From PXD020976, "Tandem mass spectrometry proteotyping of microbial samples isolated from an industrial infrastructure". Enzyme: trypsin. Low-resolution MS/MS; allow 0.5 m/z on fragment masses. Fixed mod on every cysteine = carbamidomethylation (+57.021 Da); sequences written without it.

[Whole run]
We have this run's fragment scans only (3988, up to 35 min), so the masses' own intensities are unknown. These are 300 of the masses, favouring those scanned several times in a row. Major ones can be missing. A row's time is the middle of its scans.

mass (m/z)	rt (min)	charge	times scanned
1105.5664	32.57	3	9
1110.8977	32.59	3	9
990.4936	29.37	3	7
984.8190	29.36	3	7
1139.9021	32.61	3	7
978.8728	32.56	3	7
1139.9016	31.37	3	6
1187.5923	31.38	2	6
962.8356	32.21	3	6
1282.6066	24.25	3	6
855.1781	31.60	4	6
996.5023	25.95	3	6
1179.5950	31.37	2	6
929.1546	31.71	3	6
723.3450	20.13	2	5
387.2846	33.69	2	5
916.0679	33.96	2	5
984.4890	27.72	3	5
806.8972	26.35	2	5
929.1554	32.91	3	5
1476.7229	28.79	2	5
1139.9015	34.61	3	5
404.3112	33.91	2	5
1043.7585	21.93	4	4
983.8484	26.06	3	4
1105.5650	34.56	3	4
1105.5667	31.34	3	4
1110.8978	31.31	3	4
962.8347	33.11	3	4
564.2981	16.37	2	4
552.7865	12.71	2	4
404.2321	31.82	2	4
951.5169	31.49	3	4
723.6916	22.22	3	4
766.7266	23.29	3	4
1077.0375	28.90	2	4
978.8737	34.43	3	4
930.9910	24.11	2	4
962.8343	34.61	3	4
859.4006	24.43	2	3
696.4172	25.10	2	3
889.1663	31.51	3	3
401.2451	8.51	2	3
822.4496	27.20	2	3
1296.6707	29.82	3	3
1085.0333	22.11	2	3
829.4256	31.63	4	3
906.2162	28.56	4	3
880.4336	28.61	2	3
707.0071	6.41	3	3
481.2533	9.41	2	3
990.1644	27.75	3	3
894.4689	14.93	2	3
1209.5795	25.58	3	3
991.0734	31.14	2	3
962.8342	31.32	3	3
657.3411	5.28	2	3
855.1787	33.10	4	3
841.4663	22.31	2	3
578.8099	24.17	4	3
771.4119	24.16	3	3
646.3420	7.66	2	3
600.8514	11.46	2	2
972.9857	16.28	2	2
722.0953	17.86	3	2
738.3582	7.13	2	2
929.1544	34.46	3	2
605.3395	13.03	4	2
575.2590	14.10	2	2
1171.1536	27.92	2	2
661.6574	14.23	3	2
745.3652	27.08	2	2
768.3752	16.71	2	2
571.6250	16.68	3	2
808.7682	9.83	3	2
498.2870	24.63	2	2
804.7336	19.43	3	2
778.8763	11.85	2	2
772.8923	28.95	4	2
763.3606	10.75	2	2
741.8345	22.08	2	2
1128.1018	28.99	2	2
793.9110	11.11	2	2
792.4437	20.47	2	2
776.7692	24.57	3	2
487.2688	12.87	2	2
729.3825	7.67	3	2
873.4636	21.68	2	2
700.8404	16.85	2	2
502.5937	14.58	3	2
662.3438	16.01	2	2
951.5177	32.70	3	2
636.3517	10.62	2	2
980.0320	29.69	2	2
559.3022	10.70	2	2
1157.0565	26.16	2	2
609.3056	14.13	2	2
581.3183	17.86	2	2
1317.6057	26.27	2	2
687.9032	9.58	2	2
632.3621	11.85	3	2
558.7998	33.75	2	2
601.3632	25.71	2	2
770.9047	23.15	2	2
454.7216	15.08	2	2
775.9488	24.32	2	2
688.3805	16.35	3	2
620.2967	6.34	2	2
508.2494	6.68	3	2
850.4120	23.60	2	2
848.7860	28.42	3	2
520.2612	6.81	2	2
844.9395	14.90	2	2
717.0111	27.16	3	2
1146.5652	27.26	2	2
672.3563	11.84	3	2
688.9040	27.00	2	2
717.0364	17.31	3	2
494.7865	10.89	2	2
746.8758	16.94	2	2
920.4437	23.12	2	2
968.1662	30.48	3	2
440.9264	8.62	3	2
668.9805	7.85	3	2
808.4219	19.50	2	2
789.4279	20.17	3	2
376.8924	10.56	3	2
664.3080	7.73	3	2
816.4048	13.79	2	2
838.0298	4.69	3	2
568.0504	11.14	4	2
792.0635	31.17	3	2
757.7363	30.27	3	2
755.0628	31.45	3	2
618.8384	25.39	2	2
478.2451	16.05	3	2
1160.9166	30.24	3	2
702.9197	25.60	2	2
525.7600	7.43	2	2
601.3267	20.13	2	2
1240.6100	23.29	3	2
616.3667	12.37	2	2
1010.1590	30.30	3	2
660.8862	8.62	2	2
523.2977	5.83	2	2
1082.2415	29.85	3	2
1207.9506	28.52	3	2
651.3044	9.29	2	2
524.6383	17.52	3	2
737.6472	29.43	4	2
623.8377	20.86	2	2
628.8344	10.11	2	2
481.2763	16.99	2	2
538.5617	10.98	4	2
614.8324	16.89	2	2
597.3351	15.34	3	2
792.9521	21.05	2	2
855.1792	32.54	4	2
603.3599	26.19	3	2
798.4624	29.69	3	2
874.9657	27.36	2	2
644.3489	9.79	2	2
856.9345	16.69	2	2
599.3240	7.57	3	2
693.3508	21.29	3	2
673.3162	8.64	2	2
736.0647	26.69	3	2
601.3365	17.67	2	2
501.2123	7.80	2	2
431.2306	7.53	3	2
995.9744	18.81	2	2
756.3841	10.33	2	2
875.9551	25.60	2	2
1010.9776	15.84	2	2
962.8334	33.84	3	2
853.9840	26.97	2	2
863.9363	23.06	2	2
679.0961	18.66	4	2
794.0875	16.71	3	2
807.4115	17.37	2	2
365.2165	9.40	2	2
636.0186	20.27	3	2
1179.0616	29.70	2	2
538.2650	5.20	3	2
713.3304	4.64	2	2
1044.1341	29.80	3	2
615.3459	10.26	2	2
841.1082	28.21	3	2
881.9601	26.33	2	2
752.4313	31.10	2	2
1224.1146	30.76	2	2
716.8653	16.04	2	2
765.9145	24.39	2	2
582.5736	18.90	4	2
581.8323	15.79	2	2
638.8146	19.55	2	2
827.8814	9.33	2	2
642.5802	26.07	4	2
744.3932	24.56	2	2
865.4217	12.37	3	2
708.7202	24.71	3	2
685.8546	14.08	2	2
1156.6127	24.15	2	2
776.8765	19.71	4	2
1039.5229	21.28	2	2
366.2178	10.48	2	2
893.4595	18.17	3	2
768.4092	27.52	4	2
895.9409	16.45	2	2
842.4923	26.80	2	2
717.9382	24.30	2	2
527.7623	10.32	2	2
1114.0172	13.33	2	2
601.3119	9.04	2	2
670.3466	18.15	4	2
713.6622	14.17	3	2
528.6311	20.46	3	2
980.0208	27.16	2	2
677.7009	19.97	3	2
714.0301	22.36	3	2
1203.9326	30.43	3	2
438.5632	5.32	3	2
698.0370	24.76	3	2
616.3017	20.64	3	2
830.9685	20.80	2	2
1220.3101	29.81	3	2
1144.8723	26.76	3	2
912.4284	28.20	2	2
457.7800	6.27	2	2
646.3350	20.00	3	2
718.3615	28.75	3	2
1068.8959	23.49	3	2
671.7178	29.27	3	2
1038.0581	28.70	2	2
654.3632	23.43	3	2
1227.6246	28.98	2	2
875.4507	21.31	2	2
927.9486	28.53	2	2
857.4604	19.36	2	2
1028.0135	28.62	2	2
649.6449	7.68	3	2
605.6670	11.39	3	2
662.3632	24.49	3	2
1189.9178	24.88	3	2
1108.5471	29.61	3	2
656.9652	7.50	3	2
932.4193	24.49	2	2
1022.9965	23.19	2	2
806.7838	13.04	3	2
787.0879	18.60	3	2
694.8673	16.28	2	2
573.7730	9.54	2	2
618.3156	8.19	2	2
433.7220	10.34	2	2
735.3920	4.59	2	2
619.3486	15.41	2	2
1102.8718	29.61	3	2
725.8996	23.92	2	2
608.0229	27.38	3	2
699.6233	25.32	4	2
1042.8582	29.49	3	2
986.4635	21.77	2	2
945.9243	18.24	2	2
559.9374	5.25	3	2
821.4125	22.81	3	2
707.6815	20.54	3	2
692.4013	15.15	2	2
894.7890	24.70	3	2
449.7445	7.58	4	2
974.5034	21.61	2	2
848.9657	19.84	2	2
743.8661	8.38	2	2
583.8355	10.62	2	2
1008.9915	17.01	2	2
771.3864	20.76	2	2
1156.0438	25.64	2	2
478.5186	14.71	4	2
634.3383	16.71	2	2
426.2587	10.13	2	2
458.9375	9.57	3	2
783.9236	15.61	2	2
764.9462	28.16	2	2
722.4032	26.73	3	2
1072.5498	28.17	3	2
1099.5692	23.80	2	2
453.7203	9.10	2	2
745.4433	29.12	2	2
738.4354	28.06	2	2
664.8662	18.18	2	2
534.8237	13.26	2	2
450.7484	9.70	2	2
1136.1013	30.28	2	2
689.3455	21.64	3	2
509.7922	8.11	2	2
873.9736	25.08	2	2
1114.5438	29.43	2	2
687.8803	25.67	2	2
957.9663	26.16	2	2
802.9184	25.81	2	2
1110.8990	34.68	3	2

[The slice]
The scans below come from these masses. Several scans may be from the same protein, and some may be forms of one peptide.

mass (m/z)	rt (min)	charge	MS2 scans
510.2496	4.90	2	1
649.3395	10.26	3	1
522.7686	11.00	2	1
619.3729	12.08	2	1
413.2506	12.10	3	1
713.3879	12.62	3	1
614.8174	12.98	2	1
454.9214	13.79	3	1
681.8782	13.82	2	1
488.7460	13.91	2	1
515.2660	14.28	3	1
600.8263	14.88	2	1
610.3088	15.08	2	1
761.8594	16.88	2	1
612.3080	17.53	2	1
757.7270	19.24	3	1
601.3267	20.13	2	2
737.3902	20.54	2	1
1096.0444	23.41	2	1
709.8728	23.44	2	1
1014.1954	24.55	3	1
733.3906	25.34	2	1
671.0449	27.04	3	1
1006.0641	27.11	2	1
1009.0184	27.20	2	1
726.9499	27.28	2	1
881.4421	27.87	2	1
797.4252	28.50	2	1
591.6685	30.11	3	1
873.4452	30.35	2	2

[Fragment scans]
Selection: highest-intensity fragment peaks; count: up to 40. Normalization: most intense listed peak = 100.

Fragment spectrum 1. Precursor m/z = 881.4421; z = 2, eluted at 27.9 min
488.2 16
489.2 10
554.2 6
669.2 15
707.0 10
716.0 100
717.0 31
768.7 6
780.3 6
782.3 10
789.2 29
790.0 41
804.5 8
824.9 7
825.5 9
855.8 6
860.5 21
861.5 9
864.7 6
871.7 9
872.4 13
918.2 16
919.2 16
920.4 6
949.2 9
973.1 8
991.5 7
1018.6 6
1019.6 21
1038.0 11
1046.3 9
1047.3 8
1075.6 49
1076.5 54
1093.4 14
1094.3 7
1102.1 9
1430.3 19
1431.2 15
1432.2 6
Peak annotations:
- y(4), 554.2
- y(5) +D, 669.2
- y(6) +I, 782.3
- y(8) +TY, 1046.3
- y(12), 1430.3
- b(10), 1093.4
- y(13)-H2O(2+), 780.3
- y(12)(2+) or b(7), 716.0
- y(13)(2+) or a(8), 789.2
- p-H2O(2+), 872.4
- y(8) 13C, 1047.3
- b(10) 13C, 1094.3
- y(12) 13C, 1431.2
Sequence: ALFPESATYIDFLM(ox)K
Conf.: 0.90

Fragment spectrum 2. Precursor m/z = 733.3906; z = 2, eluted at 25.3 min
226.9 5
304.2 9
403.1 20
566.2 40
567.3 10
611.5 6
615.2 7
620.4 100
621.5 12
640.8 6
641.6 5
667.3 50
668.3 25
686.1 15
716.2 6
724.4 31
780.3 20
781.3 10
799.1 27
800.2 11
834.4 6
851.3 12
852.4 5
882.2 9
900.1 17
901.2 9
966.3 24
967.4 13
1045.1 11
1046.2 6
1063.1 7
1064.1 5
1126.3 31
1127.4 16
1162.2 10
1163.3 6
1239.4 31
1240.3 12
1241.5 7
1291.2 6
Peak annotations:
- y(2) +ER, 304.2
- y(3) +V, 403.1
- y(4) +Y, 566.2
- y(5) +T, 667.3
- y(6) +L, 780.3
- y(7) +A, 851.3
- y(8) +D, 966.3
- y(9) +C, 1126.3
- y(10) +L, 1239.4
- y(10)(2+), 620.4
- b(2) +LI, 226.9
- b(5) +LCD, 615.2
- b(6) +A, 686.1
- b(7) +L, 799.1
- b(8) +T, 900.1
- b(10) +YV, 1162.2
- y(7)-NH3, 834.4
- b(8)-H2O, 882.2
- p-H2O(2+), 724.4
- y(4) 13C, 567.3
- b(7) 13C, 800.2
- y(7) 13C, 852.4
- b(8) 13C, 901.2
- y(8) 13C, 967.4
- y(9) 13C, 1127.4
- b(10) 13C, 1163.3
- y(10) 13C, 1240.3
Sequence: LILCDALTYVER
Conf.: 0.99

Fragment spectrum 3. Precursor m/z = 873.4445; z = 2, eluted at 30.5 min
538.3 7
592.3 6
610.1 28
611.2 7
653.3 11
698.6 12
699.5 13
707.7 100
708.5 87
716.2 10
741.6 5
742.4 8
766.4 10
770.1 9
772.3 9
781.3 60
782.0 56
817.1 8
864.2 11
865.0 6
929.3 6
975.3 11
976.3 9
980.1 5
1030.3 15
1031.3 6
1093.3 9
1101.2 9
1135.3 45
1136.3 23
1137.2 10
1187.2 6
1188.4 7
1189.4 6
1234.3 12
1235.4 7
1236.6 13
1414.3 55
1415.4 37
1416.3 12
Relative to scan 1, this peptide measures about 16.00 Da lighter. The peaks in common include scan 1's b(10). Shifted by that mass: that scan's y(4) to 538.3, y(5) to 653.3, y(6) to 766.4, y(8) to 1030.3, y(12) to 1414.3.
Peak annotations:
- y(4), 538.3
- y(5) +D, 653.3
- y(6) +I, 766.4
- y(7) +Y, 929.3
- y(8) +T, 1030.3
- y(9) +A, 1101.2
- y(10) +S, 1188.4
- y(12) +PE, 1414.3
- y(12)(2+), 707.7
- y(13)(2+) +F, 781.3
- b(7), 716.2
- b(8) +T, 817.1
- b(9) +Y, 980.1
- b(10) +I, 1093.3
- y(13)-H2O(2+), 772.3
- p-H2O(2+), 864.2
- y(8) 13C, 1031.3
- y(12) 13C, 1415.4
Sequence: ALFPESATYIDFLMK
Conf.: 0.99

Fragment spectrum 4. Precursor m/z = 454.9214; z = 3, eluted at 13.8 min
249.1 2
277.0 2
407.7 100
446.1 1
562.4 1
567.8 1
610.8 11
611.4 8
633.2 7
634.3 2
Peak annotations:
- y(12)(2+), 610.8
- y(12)(3+), 407.7
Sequence: AAPASIDGHLALAR
Conf.: 0.60

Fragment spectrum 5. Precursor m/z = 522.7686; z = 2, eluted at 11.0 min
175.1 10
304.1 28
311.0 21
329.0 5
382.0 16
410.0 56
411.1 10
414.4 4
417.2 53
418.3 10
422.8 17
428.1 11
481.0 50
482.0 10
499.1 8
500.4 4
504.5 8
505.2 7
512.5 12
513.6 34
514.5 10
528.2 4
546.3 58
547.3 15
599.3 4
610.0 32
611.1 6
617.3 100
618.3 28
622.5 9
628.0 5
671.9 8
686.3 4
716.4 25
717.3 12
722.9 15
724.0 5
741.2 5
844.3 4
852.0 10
Peak annotations:
- y(1) +R, 175.1
- y(2) +E, 304.1
- y(3) +L, 417.2
- y(4) +E, 546.3
- y(5) +A, 617.3
- y(6) +V, 716.4
- y(7) +Q, 844.3
- y(7)(2+), 422.8
- b(3) +EAQ, 329.0
- b(4) +V, 428.1
- b(5) +A, 499.1
- b(7) +EL, 741.2
- y(4)-H2O, 528.2
- y(5)-H2O, 599.3
- b(3)-H2O, 311.0
- p-H2O(2+), 513.6
- y(3) 13C, 418.3
- y(4) 13C, 547.3
- y(5) 13C, 618.3
- y(6) 13C, 717.3
Sequence: EAQVAELER
Conf.: 0.99

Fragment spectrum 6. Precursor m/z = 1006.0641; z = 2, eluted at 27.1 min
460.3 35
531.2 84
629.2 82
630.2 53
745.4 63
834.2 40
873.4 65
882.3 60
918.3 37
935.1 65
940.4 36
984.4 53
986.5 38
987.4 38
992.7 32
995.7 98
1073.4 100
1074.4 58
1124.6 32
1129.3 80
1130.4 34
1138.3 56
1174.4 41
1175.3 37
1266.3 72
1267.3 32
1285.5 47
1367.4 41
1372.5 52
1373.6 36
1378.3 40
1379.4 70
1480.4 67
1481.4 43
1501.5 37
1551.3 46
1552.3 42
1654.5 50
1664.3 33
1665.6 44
Peak annotations:
- y(5), 531.2
- y(7) +TL, 745.4
- y(9) +GA, 873.4
- y(11) +QQ, 1129.3
- y(13) +GV, 1285.5
- y(14) +S, 1372.5
- y(15) +E, 1501.5
- b(9), 882.3
- b(11) +QQ, 1138.3
- b(14) +GAT, 1367.4
- y(11) 13C, 1130.4
- y(14) 13C, 1373.6
Sequence: ILGLIESGVQQGATLALDGR
Conf.: 0.90

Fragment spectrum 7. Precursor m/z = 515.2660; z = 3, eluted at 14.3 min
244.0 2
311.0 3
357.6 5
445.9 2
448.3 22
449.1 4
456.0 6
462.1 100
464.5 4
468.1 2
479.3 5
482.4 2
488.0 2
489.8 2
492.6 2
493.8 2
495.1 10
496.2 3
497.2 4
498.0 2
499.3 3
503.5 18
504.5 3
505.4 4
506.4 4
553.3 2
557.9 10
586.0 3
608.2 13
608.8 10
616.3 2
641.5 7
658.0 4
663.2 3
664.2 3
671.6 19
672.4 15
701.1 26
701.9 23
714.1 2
Peak annotations:
- y(9)(2+), 557.9
- y(10)(2+) +T, 608.2
- y(11)(2+) +V, 658.0
- y(12)(2+) +S, 701.1
- b(6), 616.3
- y(12)-H2O(3+), 462.1
Sequence: AASVTWTLTEHTAR
Conf.: 0.90

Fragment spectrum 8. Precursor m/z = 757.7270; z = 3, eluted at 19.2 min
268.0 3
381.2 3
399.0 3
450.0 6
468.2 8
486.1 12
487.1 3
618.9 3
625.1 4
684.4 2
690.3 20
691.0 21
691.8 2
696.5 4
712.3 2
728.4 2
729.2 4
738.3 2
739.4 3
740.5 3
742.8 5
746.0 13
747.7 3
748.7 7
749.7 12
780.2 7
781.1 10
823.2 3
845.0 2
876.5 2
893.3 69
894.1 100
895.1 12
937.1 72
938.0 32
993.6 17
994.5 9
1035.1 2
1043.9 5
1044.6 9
Peak annotations:
- y(15)(2+), 845.0
- y(16)(2+) +P, 893.3
- y(17)(2+) +S, 937.1
- y(18)(2+) +L, 993.6
- y(19)(3+) +T, 696.5
- b(4), 399.0
- b(5) +S, 486.1
- b(7) +PE, 712.3
- y(6)-NH3, 728.4
- y(19)-H2O(2+), 1035.1
- b(3)-H2O, 268.0
- b(4)-H2O, 381.2
- b(5)-H2O, 468.2
- b(5) 13C, 487.1
Sequence: SPTLSPEPGYQGLAQLAEEKR
Conf.: 0.90

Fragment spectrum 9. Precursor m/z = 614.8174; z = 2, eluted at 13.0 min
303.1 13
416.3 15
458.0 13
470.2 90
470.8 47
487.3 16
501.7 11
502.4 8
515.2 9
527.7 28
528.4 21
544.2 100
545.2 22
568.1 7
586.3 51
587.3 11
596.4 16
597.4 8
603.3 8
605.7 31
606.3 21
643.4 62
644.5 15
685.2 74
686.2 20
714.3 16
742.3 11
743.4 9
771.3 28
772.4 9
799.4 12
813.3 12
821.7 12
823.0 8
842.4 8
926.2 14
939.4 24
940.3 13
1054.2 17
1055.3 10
Peak annotations:
- y(2) +QR, 303.1
- y(3) +L, 416.3
- y(4) +A, 487.3
- y(5) +G, 544.2
- y(6) +V, 643.4
- y(7) +A, 714.3
- y(8) +G, 771.3
- y(9) +A, 842.4
- y(10) +P, 939.4
- y(10)(2+), 470.2
- y(11)(2+) +D, 527.7
- b(5), 458.0
- b(6) +G, 515.2
- b(7) +A, 586.3
- b(8) +V, 685.2
- b(9) +G, 742.3
- b(10) +A, 813.3
- b(11) +L, 926.2
- b(7)-H2O, 568.1
- b(12) or y(11), 1054.2
- p-H2O(2+), 605.7
- y(5) 13C, 545.2
- b(7) 13C, 587.3
- y(6) 13C, 644.5
- b(8) 13C, 686.2
- y(8) 13C, 772.4
- y(10) 13C, 940.3
Sequence: SSDPAGAVGALQR
Conf.: 0.99

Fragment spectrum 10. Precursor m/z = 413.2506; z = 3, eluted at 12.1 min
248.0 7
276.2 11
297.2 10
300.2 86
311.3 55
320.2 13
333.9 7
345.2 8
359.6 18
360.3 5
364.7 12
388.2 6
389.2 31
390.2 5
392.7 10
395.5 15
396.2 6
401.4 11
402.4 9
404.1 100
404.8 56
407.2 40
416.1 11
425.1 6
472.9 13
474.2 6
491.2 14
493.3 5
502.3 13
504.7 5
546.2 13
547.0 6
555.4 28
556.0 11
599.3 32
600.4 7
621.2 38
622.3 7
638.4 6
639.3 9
Peak annotations:
- y(2) +TR, 276.2
- y(3) +L, 389.2
- y(4) +L, 502.3
- y(5) +P, 599.3
- y(5)(2+), 300.2
- y(9)(2+), 504.7
- y(10)(2+) +T, 555.4
- b(7), 639.3
- b(7)(2+), 320.2
- b(7)-H2O(2+), 311.3
- b(8)-H2O(2+), 359.6
- b(10)-H2O(2+), 472.9
- p-H2O(3+), 407.2
- y(3) 13C, 390.2
- y(5) 13C, 600.4
Sequence: GATGRPVPLLTR
Conf.: 0.99

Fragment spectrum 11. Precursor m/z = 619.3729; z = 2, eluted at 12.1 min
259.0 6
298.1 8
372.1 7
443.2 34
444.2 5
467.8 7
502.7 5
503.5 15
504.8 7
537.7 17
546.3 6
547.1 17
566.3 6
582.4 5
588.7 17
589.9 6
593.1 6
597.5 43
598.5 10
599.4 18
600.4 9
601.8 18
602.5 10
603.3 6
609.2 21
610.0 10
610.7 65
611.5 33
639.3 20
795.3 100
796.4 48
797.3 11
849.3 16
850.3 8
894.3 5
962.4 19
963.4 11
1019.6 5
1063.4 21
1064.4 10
Same neutral mass as scan 10, in a different charge state and at about the same time. Recurring here: that scan's b(7), y(5) and y(9)(2+).
Peak annotations:
- y(5), 599.4
- y(7) +PV, 795.3
- y(9)(2+) +GR, 504.8
- b(5), 443.2
- b(7) +PV, 639.3
- b(9) +PL, 849.3
- b(10) +L, 962.4
- b(11) +T, 1063.4
- y(3)-NH3, 372.1
- y(10)-H2O(2+), 546.3
- p-H2O(2+), 610.7
- b(5) 13C, 444.2
- y(5) 13C, 600.4
- y(7) 13C, 796.4
- b(9) 13C, 850.3
- b(10) 13C, 963.4
- b(11) 13C, 1064.4
Sequence: GATGRPVPLLTR
Conf.: 0.99

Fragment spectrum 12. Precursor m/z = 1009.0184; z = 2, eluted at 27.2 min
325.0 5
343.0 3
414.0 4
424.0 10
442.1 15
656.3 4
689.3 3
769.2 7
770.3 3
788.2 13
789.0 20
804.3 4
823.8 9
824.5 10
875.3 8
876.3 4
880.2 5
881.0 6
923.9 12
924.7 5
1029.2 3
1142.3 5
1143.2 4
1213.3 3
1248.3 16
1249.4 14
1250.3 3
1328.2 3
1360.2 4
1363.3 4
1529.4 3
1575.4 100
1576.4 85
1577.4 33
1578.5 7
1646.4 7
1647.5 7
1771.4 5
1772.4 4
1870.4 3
Peak annotations:
- y(6), 689.3
- y(7) +D, 804.3
- y(8) +A, 875.3
- y(11) +PYI, 1248.3
- y(12) +D, 1363.3
- y(14) +PD, 1575.4
- y(14)(2+), 788.2
- y(15) +A, 1646.4
- y(15)(2+), 823.8
- y(16)(2+) +L, 880.2
- y(17)(2+) +S, 923.9
- b(5), 442.1
- b(8) +PDD, 769.2
- b(10) +PY, 1029.2
- b(11) +I, 1142.3
- b(12) +A, 1213.3
- b(13) +D, 1328.2
- b(17), 1771.4
- b(5)-H2O, 424.0
- a(4), 343.0
- b(8) 13C, 770.3
- y(8) 13C, 876.3
- b(11) 13C, 1143.2
- y(11) 13C, 1249.4
- y(14) 13C, 1576.4
- y(15) 13C, 1647.5
- b(17) 13C, 1772.4
Sequence: AVSLAPDDPYIADSLGWVK
Conf.: 0.99

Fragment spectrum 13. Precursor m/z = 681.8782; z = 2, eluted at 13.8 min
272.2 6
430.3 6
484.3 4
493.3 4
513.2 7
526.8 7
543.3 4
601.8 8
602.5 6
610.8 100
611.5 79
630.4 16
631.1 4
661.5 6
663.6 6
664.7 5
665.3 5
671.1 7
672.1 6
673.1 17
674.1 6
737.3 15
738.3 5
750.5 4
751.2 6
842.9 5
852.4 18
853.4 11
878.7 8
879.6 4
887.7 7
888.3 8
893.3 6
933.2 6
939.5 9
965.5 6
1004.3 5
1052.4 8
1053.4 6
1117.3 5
Peak annotations:
- y(4), 430.3
- y(5) +L, 543.3
- y(7) +GH, 737.3
- y(8) +D, 852.4
- y(9) +I, 965.5
- y(10) +S, 1052.4
- y(10)(2+), 526.8
- y(12)(2+) +PA, 610.8
- b(11), 1004.3
- b(6)-H2O, 493.3
- b(8)-H2O, 665.3
- p-H2O(2+), 673.1
- y(7) 13C, 738.3
- y(8) 13C, 853.4
- y(10) 13C, 1053.4
Sequence: AAPASIDGHLALAR
Conf.: 0.99

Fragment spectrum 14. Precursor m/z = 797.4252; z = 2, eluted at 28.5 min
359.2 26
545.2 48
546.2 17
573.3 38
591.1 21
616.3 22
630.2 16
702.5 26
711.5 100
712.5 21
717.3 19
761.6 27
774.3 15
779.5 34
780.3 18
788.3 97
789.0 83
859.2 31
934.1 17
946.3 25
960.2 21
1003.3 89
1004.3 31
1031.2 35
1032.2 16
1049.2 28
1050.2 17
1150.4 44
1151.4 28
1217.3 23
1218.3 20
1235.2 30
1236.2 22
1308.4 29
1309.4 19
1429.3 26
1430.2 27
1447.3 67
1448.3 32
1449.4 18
Peak annotations:
- y(3) +LVK, 359.2
- y(4) +W, 545.2
- y(5) +A, 616.3
- y(7) +GW, 859.2
- y(8) +S, 946.3
- y(9) +G, 1003.3
- y(10) +F, 1150.4
- y(12) +GT, 1308.4
- y(13)(2+) +I, 711.5
- b(6), 591.1
- b(11), 1049.2
- b(10)-H2O, 960.2
- b(12)-H2O, 1217.3
- p-H2O(2+), 788.3
- y(4) 13C, 546.2
- y(9) 13C, 1004.3
- b(11) 13C, 1050.2
- y(10) 13C, 1151.4
- b(12)-H2O 13C, 1218.3
- y(12) 13C, 1309.4
Sequence: TAIGTFGSGWAWLVK
Conf.: 0.99

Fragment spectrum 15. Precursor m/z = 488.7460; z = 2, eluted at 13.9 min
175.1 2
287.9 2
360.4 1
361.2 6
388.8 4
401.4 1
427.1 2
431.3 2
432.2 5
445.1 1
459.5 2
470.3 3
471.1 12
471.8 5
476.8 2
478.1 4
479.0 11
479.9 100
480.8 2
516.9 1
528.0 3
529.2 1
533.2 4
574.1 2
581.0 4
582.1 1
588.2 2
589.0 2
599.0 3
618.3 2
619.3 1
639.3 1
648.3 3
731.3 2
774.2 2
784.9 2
Peak annotations:
- y(1) +R, 175.1
- y(2) +W, 361.2
- y(3) +A, 432.2
- y(4) +T, 533.2
- y(5) +D, 648.3
- b(4)-NH3, 427.1
- p-H2O(2+), 479.9
Sequence: QSLDTAWR
Conf.: 0.90

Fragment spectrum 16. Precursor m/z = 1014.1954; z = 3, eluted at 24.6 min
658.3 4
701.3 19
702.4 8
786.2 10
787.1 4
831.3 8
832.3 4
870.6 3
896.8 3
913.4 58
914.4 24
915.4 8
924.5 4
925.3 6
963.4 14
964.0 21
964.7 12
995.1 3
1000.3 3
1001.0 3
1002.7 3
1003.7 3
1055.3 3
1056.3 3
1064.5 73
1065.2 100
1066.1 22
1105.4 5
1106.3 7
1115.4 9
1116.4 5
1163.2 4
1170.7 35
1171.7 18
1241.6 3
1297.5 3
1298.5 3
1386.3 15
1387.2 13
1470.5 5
Peak annotations:
- y(7), 701.3
- y(9) +PD, 913.4
- y(11) +SD, 1115.4
- y(15)(2+), 786.2
- y(22)(2+), 1105.4
- y(23)(2+) +D, 1163.2
- y(27)(2+), 1386.3
- b(7), 831.3
- b(16)(2+), 870.6
- b(18)(2+) +AD, 963.4
- b(20)(2+) +SD, 1064.5
- b(22)(2+) +PD, 1170.7
- b(24)(2+) +AA, 1241.6
- y(7) 13C, 702.4
- b(7) 13C, 832.3
- y(9) 13C, 914.4
- y(11) 13C, 1116.4
Sequence: LRPGYEDAAILAAELRADSDPDAAITGLR
Conf.: 0.90

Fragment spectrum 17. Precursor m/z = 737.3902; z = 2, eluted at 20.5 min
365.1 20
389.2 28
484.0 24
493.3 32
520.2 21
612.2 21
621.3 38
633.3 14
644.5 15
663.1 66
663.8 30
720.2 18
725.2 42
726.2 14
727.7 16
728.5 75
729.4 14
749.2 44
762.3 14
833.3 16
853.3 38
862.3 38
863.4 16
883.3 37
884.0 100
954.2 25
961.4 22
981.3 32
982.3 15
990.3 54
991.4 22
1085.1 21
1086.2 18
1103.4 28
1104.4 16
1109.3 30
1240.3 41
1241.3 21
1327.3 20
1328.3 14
Peak annotations:
- y(3) +MSK, 365.1
- y(5) +QQ, 621.3
- y(6) +Q, 749.2
- y(7) +L, 862.3
- y(8) +Q, 990.3
- y(9) +L, 1103.4
- y(11)(2+) +AL, 644.5
- b(5), 484.0
- b(6) +Q, 612.2
- b(7) +L, 725.2
- b(8) +Q, 853.3
- b(9) +Q, 981.3
- b(10) +Q, 1109.3
- b(11) +M, 1240.3
- p-H2O(2+), 728.5
- b(7) 13C, 726.2
- y(7) 13C, 863.4
- b(9) 13C, 982.3
- y(8) 13C, 991.4
- y(9) 13C, 1104.4
- b(11) 13C, 1241.3
Sequence: ADALLQLQQQMSK
Conf.: 0.99

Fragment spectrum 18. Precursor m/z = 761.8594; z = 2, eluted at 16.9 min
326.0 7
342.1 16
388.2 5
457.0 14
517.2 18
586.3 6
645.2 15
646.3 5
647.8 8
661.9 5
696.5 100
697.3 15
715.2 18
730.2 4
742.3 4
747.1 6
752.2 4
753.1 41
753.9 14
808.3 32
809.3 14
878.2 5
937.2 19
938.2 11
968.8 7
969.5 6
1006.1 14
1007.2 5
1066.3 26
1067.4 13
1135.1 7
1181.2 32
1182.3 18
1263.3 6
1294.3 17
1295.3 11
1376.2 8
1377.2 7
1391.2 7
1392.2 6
Peak annotations:
- y(3) +QLK, 388.2
- y(4) +E, 517.2
- y(5) +Q, 645.2
- y(6) +Y, 808.3
- y(7) +E, 937.2
- y(8) +E, 1066.3
- y(9) +D, 1181.2
- y(10) +L, 1294.3
- y(10)(2+), 647.8
- y(11)(2+) +P, 696.5
- b(3) +MPL, 342.1
- b(4) +D, 457.0
- b(5) +E, 586.3
- b(6) +E, 715.2
- b(7) +Y, 878.2
- b(8) +Q, 1006.1
- b(9) +E, 1135.1
- b(10) +Q, 1263.3
- b(11) +L, 1376.2
- p-H2O(2+), 753.1
- y(5) 13C, 646.3
- y(6) 13C, 809.3
- y(7) 13C, 938.2
- b(8) 13C, 1007.2
- y(8) 13C, 1067.4
- y(9) 13C, 1182.3
- y(10) 13C, 1295.3
- b(11) 13C, 1377.2
Sequence: MPLDEEYQEQLK
Conf.: 0.99

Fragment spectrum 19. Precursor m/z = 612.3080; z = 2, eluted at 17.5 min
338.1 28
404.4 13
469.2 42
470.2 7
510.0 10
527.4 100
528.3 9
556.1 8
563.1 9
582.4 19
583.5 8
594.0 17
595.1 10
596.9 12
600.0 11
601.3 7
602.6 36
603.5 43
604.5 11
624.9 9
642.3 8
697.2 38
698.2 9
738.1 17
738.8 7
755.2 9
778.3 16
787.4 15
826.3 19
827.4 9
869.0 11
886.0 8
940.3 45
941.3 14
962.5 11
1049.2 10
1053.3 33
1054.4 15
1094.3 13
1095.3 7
Peak annotations:
- y(2) +YR, 338.1
- y(3) +M, 469.2
- y(4) +I, 582.4
- y(5) +D, 697.2
- y(6) +E, 826.3
- y(7) +N, 940.3
- y(8) +L, 1053.3
- y(9)(2+) +A, 563.1
- b(6), 642.3
- b(7) +I, 755.2
- b(5) or y(8)(2+), 527.4
- p-H2O(2+), 603.5
- y(3) 13C, 470.2
- y(4) 13C, 583.5
- y(5) 13C, 698.2
- y(6) 13C, 827.4
- y(7) 13C, 941.3
- y(8) 13C, 1054.4
Sequence: VALNEDIMYR
Conf.: 0.99

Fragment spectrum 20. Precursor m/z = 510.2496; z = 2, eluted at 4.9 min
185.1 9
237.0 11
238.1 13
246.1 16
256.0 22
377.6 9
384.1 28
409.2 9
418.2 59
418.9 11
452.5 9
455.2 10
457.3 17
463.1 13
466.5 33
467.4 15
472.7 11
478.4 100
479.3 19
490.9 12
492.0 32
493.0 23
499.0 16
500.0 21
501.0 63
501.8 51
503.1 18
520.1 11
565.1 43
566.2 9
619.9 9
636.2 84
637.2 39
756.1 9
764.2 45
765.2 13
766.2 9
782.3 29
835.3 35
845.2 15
Peak annotations:
- y(2) +AR, 246.1
- y(5) +M(ox)TA, 565.1
- y(6) +A, 636.2
- y(7) +Q, 764.2
- y(8) +A, 835.3
- y(9)(2+) +P, 466.5
- b(2) +SP, 185.1
- b(3) +A, 256.0
- b(4) +Q, 384.1
- b(5) +A, 455.2
- b(9), 845.2
- y(4) or y(8)(2+), 418.2
- p-H2O(2+), 501.0
- y(5) 13C, 566.2
- y(6) 13C, 637.2
- y(7) 13C, 765.2
Sequence: SPAQAM(ox)TAAR
Conf.: 0.99

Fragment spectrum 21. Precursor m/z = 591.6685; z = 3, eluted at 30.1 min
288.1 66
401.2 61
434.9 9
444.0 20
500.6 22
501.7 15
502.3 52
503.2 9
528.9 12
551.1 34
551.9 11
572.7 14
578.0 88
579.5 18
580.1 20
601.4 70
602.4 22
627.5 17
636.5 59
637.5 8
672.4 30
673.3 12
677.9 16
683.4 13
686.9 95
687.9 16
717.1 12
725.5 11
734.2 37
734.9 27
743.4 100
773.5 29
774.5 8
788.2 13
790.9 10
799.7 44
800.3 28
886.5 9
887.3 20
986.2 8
Peak annotations:
- y(2) +IR, 288.1
- y(3) +L, 401.2
- y(4) +T, 502.3
- y(5) +V, 601.4
- y(6) +A, 672.4
- y(7) +T, 773.5
- y(8) +L, 886.5
- y(10)(2+) +AV, 528.9
- b(6), 717.1
- b(7) +A, 788.2
- b(8) +V, 887.3
- b(9)(2+) +L, 500.6
- b(10)(2+) +T, 551.1
- b(12)(2+) +AV, 636.5
- b(13)(2+) +T, 686.9
- b(14)(2+) +L, 743.4
- b(15)(2+) +I, 799.7
- b(11)-H2O(2+), 578.0
- b(12)-H2O(2+), 627.5
- b(13)-H2O(2+), 677.9
- b(15)-H2O(2+), 790.9
- y(8)(2+) or b(8)(2+), 444.0
- b(14)-NH3(2+) or b(14)-H2O(2+), 734.9
- y(5) 13C, 602.4
- y(6) 13C, 673.3
- y(7) 13C, 774.5
Sequence: DKDTAWAVLTAVTLIR
Conf.: 0.99

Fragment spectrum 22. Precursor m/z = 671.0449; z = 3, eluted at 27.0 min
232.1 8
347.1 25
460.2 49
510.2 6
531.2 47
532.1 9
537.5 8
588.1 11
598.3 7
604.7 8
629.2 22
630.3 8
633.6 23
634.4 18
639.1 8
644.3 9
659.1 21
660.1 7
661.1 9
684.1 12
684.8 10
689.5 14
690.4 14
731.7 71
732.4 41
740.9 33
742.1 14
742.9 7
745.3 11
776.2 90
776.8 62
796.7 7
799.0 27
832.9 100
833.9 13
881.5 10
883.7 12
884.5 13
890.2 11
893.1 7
Peak annotations:
- y(2) +GR, 232.1
- y(3) +D, 347.1
- y(4) +L, 460.2
- y(5) +A, 531.2
- y(6) +L, 644.3
- y(7) +T, 745.3
- y(18)(2+), 893.1
- b(5), 510.2
- b(6) +E, 639.1
- b(12)(2+), 598.3
- b(14)(2+) +AT, 684.8
- b(15)(2+) +L, 740.9
- b(16)(2+) +A, 776.2
- b(17)(2+) +L, 832.9
- y(16)-H2O(2+), 799.0
- b(18)-H2O(2+), 881.5
- y(5) 13C, 532.1
Sequence: ILGLIESGVQQGATLALDGR
Conf.: 0.90

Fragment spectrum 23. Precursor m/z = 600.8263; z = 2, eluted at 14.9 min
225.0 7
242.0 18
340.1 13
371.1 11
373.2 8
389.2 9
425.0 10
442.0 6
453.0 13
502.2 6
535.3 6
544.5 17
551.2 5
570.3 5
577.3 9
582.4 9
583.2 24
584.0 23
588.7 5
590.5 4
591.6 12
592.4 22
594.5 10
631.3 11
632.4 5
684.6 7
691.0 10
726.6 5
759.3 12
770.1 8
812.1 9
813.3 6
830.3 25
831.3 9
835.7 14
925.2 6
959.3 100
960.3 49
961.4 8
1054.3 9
Peak annotations:
- y(3) +LEK, 389.2
- y(4) +L, 502.2
- y(5) +E, 631.3
- y(6) +Q, 759.3
- y(7) +A, 830.3
- y(8) +E, 959.3
- y(9)(2+) +Q, 544.5
- b(2) +LQ, 242.0
- b(3) +E, 371.1
- b(4) +A, 442.0
- b(5) +Q, 570.3
- b(8) +ELL, 925.2
- b(9) +E, 1054.3
- y(9)-H2O(2+), 535.3
- b(2)-NH3, 225.0
- b(4)-NH3, 425.0
- p-H2O(2+), 591.6
- y(5) 13C, 632.4
- y(7) 13C, 831.3
- y(8) 13C, 960.3
Sequence: LQEAQELLEK
Conf.: 0.99

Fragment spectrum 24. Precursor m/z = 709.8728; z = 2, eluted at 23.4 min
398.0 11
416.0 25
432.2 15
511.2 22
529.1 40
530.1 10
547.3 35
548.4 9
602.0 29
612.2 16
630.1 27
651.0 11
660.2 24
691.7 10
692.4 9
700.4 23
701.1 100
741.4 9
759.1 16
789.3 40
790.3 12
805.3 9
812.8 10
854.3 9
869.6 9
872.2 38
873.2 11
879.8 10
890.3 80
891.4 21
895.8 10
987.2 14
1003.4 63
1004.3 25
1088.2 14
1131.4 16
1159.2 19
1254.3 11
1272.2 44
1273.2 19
Peak annotations:
- y(4), 432.2
- y(5) +D, 547.3
- y(6) +L, 660.2
- y(7) +E, 789.3
- y(8) +T, 890.3
- y(9) +L, 1003.4
- y(11) +GA, 1131.4
- b(5), 416.0
- b(6) +L, 529.1
- b(7) +T, 630.1
- b(8) +E, 759.1
- b(9) +L, 872.2
- b(10) +D, 987.2
- b(11) +T, 1088.2
- b(12) +A, 1159.2
- b(13) +L, 1272.2
- b(5)-H2O, 398.0
- b(6)-H2O, 511.2
- b(7)-H2O, 612.2
- b(9)-H2O, 854.3
- b(13)-H2O, 1254.3
- y(12)(2+) or a(7), 602.0
- p-H2O(2+), 701.1
- b(6) 13C, 530.1
- y(5) 13C, 548.4
- y(7) 13C, 790.3
- b(9) 13C, 873.2
- y(8) 13C, 891.4
- y(9) 13C, 1004.3
- b(13) 13C, 1273.2
Sequence: DTAGALTELDTALK
Conf.: 0.99

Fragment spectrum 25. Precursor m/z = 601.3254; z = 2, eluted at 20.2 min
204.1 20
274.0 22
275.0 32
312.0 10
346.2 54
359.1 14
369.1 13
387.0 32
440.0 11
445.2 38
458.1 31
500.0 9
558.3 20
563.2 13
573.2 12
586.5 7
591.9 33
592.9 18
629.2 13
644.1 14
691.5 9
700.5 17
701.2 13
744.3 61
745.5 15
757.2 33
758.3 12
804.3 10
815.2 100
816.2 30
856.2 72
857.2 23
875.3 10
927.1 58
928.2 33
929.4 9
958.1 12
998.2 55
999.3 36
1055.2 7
Peak annotations:
- y(2) +GK, 204.1
- y(3) +A, 275.0
- y(4) +A, 346.2
- y(5) +V, 445.2
- y(6) +L, 558.3
- y(7) +A, 629.2
- y(8) +D, 744.3
- y(9) +A, 815.2
- b(3) +SDA, 274.0
- b(4) +L, 387.0
- b(5) +A, 458.1
- b(6) +D, 573.2
- b(7) +A, 644.1
- b(8) +L, 757.2
- b(9) +V, 856.2
- b(10) +A, 927.1
- b(11) +A, 998.2
- b(12) +G, 1055.2
- b(4)-H2O, 369.1
- b(5)-H2O, 440.0
- a(4), 359.1
- p-H2O(2+), 591.9
- y(8) 13C, 745.5
- b(8) 13C, 758.3
- y(9) 13C, 816.2
- b(9) 13C, 857.2
Sequence: SDALADALVAAGK
Conf.: 0.99

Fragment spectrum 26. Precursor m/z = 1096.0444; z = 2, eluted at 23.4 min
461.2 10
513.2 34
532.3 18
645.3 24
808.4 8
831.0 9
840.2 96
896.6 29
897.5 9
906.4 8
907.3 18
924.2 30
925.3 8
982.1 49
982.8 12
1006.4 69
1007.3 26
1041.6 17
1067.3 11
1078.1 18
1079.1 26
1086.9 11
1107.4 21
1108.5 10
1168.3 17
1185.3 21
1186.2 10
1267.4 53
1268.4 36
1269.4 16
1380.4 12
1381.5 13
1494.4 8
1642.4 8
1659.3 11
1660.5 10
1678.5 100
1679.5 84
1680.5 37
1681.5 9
Peak annotations:
- y(4), 461.2
- y(5) +A, 532.3
- y(6) +L, 645.3
- y(7) +Y, 808.4
- y(9) +PT, 1006.4
- y(10) +T, 1107.4
- y(11) +C, 1267.4
- y(12) +I, 1380.4
- y(13) +N, 1494.4
- y(15) +PS, 1678.5
- y(15)(2+), 840.2
- y(16)(2+) +L, 896.6
- y(18)(2+) +GN, 982.1
- b(5), 513.2
- b(9), 924.2
- b(11) +CT, 1185.3
- y(15)-H2O(2+), 831.0
- b(9)-H2O, 906.4
- b(9)-NH3, 907.3
- b(10)-NH3, 1067.3
- b(11)-NH3, 1168.3
- b(15)-NH3, 1642.4
- p-H2O(2+), 1086.9
- b(9) 13C, 925.3
- y(9) 13C, 1007.3
- y(10) 13C, 1108.5
- b(11) 13C, 1186.2
- y(11) 13C, 1268.4
- y(12) 13C, 1381.5
- y(15) 13C, 1679.5
Sequence: DLGNLPSNICTPTYLANTAR
Conf.: 0.99

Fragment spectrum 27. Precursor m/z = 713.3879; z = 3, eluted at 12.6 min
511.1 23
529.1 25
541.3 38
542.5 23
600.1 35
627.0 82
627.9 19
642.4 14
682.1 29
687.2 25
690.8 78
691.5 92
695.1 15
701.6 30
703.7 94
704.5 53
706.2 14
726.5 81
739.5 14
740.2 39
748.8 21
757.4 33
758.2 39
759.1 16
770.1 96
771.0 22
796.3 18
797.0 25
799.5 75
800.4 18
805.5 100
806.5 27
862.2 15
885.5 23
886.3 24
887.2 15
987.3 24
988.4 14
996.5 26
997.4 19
Peak annotations:
- y(5), 541.3
- y(7) +DT, 757.4
- y(13)(2+), 690.8
- y(14)(2+) +A, 726.5
- y(15)(2+) +S, 770.1
- y(16)(2+) +A, 805.5
- y(17)(2+) +L, 862.2
- b(6), 529.1
- b(7) +A, 600.1
- b(8) +S, 687.2
- b(9) +A, 758.2
- b(10) +K, 886.3
- b(15)(2+), 691.5
- b(16)(2+) +D, 748.8
- b(17)(2+) +T, 799.5
- b(21)(2+), 996.5
- b(6)-H2O, 511.1
- b(21)-H2O(2+), 987.3
- b(14)(2+) or y(12)(2+), 627.0
- b(9) 13C, 759.1
- b(10) 13C, 887.2
Sequence: SAVASLASAKPAAQQDTPPTVK
Conf.: 0.99

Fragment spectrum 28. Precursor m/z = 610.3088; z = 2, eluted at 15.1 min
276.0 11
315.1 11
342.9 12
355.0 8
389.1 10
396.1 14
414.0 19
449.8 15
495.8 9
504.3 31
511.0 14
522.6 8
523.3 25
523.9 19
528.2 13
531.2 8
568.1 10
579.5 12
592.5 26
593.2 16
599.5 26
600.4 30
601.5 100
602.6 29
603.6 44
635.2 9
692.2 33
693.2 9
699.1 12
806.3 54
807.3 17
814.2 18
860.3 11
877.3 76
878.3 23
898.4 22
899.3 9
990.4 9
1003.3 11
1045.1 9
Peak annotations:
- y(2) +TR, 276.0
- y(3) +L, 389.1
- y(4) +D, 504.3
- y(5) +M, 635.2
- y(6) +G, 692.2
- y(7) +N, 806.3
- y(8) +A, 877.3
- y(9) +I, 990.4
- y(9)(2+), 495.8
- y(10)(2+) +A, 531.2
- b(5), 414.0
- b(6) +N, 528.2
- y(8)-NH3, 860.3
- b(5)-H2O, 396.1
- b(7)-NH3, 568.1
- b(8)-NH3, 699.1
- b(9)-NH3, 814.2
- a(4), 315.1
- p-H2O(2+), 601.5
- y(6) 13C, 693.2
- y(7) 13C, 807.3
- y(8) 13C, 878.3
Sequence: GTAIANGMDLTR
Conf.: 0.99

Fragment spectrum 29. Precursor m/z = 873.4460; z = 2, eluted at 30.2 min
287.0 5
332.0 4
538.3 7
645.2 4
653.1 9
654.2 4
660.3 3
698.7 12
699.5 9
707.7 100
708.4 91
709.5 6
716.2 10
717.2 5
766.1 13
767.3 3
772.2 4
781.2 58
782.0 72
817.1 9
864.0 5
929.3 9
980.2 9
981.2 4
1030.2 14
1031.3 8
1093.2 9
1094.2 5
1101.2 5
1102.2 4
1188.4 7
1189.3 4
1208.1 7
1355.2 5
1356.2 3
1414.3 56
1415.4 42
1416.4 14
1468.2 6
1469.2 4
Same precursor as scan 3 and at about the same time. The peaks in common include that scan's y(6), y(7), y(8), y(9), y(10), y(12), y(12)(2+) and y(13)(2+).
Peak annotations:
- y(5), 653.1
- y(6) +I, 766.1
- y(7) +Y, 929.3
- y(8) +T, 1030.2
- y(9) +A, 1101.2
- y(10) +S, 1188.4
- y(12) +PE, 1414.3
- y(12)(2+), 707.7
- y(13)(2+) +F, 781.2
- b(3) +ALF, 332.0
- b(6) +PES, 645.2
- b(7) +A, 716.2
- b(8) +T, 817.1
- b(9) +Y, 980.2
- b(10) +I, 1093.2
- y(12)-H2O(2+), 698.7
- y(13)-H2O(2+), 772.2
- y(5) 13C, 654.2
- b(7) 13C, 717.2
- y(6) 13C, 767.3
- b(9) 13C, 981.2
- y(8) 13C, 1031.3
- b(10) 13C, 1094.2
- y(9) 13C, 1102.2
- y(10) 13C, 1189.3
- y(12) 13C, 1415.4
Sequence: ALFPESATYIDFLMK
Conf.: 0.99

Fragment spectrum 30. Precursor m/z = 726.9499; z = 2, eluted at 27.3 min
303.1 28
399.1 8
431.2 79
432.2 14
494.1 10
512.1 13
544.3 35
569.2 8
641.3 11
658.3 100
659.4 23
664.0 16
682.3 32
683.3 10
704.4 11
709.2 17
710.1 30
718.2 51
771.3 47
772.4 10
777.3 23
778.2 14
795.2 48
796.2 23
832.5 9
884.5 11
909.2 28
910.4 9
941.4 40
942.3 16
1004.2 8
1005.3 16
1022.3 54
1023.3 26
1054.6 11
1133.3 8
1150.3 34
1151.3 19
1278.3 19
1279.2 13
Peak annotations:
- y(2) +QR, 303.1
- y(3) +Q, 431.2
- y(4) +L, 544.3
- y(5) +N, 658.3
- y(6) +L, 771.3
- y(7) +L, 884.5
- y(8) +G, 941.4
- y(9) +L, 1054.6
- b(4), 399.1
- b(5) +L, 512.1
- b(6) +G, 569.2
- b(7) +L, 682.3
- b(8) +L, 795.2
- b(10) +NL, 1022.3
- y(5)-NH3, 641.3
- b(5)-H2O, 494.1
- b(8)-H2O, 777.3
- p-H2O(2+), 718.2
- y(3) 13C, 432.2
- y(5) 13C, 659.4
- b(7) 13C, 683.3
- y(6) 13C, 772.4
- b(8)-H2O 13C, 778.2
- b(8) 13C, 796.2
- y(8) 13C, 942.3
- b(10) 13C, 1023.3
Sequence: ITLALGLLNLQQR
Conf.: 0.99

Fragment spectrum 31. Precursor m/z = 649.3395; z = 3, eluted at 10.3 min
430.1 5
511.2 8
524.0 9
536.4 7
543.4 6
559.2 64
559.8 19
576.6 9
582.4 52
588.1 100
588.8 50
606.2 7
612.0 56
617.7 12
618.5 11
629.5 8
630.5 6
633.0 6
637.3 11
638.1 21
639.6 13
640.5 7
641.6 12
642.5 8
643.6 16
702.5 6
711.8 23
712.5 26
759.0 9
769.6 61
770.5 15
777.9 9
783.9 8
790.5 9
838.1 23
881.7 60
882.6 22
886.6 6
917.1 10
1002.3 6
Peak annotations:
- y(4), 430.1
- y(5) +L, 543.4
- y(10)(2+), 582.4
- y(12)(2+) +MQ, 711.8
- y(13)(2+) +D, 769.6
- y(14)(2+) +H, 838.1
- y(14)(3+), 559.2
- y(15)(2+) +S, 881.7
- y(15)(3+), 588.1
- y(16)(2+) +A, 917.1
- y(16)(3+), 612.0
- b(12)(2+), 702.5
- b(13)(2+) +L, 759.0
- b(16)(2+) +ALA, 886.6
- b(5) or b(14)-H2O(3+), 524.0
- b(6)-H2O or y(11)-H2O(2+), 637.3
- p-H2O(3+), 643.6
Sequence: IASHDMQRPETHLALAR
Conf.: 0.99

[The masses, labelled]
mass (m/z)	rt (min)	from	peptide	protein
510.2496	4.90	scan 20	SPAQAM(ox)TAAR	Tetratricopeptide repeat protein (A0A9Q2C3G8)
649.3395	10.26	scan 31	IASHDMQRPETHLALAR	Tetratricopeptide repeat protein (A0A9Q2C3G8)
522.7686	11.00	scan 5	EAQVAELER	DUF4810 domain-containing protein (A0A2A4AB44)
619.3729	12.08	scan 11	GATGRPVPLLTR	pepA
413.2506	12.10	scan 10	GATGRPVPLLTR	pepA
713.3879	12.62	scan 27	SAVASLASAKPAAQQDTPPTVK	mmsA
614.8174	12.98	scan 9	SSDPAGAVGALQR	Tetratricopeptide repeat protein (A0A9Q2C3G8)
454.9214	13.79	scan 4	AAPASIDGHLALAR (uncertain)	Tetratricopeptide repeat protein (A0A9Q2C3G8), if the peptide is right
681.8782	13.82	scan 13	AAPASIDGHLALAR	Tetratricopeptide repeat protein (A0A9Q2C3G8)
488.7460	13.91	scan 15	QSLDTAWR	pepA
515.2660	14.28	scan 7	AASVTWTLTEHTAR	pepA
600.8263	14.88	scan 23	LQEAQELLEK	Tetratricopeptide repeat protein (A0A9Q2C3G8)
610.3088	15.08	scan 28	GTAIANGMDLTR	pepA
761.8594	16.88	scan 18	MPLDEEYQEQLK	pepA
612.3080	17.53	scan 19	VALNEDIMYR	Tetratricopeptide repeat protein (A0A9Q2C3G8)
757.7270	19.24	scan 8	SPTLSPEPGYQGLAQLAEEKR	Tetratricopeptide repeat protein (A0A9Q2C3G8)
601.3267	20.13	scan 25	SDALADALVAAGK	pepA
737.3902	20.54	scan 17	ADALLQLQQQMSK	Tetratricopeptide repeat protein (A0A9Q2C3G8)
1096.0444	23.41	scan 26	DLGNLPSNICTPTYLANTAR	pepA
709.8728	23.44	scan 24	DTAGALTELDTALK	Tetratricopeptide repeat protein (A0A9Q2C3G8)
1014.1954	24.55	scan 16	LRPGYEDAAILAAELRADSDPDAAITGLR	Tetratricopeptide repeat protein (A0A9Q2C3G8)
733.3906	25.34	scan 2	LILCDALTYVER	pepA
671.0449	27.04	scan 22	ILGLIESGVQQGATLALDGR	mmsA
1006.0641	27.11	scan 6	ILGLIESGVQQGATLALDGR	mmsA
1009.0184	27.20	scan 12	AVSLAPDDPYIADSLGWVK	Tetratricopeptide repeat protein (A0A9Q2C3G8)
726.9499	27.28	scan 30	ITLALGLLNLQQR	Tetratricopeptide repeat protein (A0A9Q2C3G8)
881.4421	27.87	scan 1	ALFPESATYIDFLM(ox)K	DUF4810 domain-containing protein (A0A2A4AB44)
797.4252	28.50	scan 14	TAIGTFGSGWAWLVK	sodB
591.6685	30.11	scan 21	DKDTAWAVLTAVTLIR	pepA
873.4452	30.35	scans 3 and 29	ALFPESATYIDFLMK	DUF4810 domain-containing protein (A0A2A4AB44)

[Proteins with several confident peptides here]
- Scans 1, 3, 5 and 29: 2 peptides of DUF4810 domain-containing protein (C0Q88_08700, A0A2A4AB44, Ralstonia pickettii). These scans cover residues 50-58 and 100-114 of its 121 residues.
- Scans 2, 7, 10, 11, 15, 18, 21, 25, 26 and 28: 9 peptides of Probable cytosol aminopeptidase (pepA, B2UAK8, Ralstonia pickettii). These scans cover residues 110-139, 185-216, 362-373, 404-436 and 485-496 of its 502 residues.
- Scans 6, 22 and 27: 2 peptides of methylmalonate-semialdehyde dehydrogenase (CoA acylating) (mmsA, A0A7X2L9V6, Ralstonia pickettii). These scans cover residues 2-23 and 349-368 of its 515 residues.
- Scans 8, 9, 12, 13, 16, 17, 19, 20, 23, 24, 30 and 31: 12 peptides of Tetratricopeptide repeat protein (DEE74_20275, A0A9Q2C3G8, Ralstonia pickettii). These scans cover residues 87-96, 141-150, 196-238, 245-287, 292-305, 333-345, 364-384 and 539-567 of its 645 residues. Scan 4 may belong here too.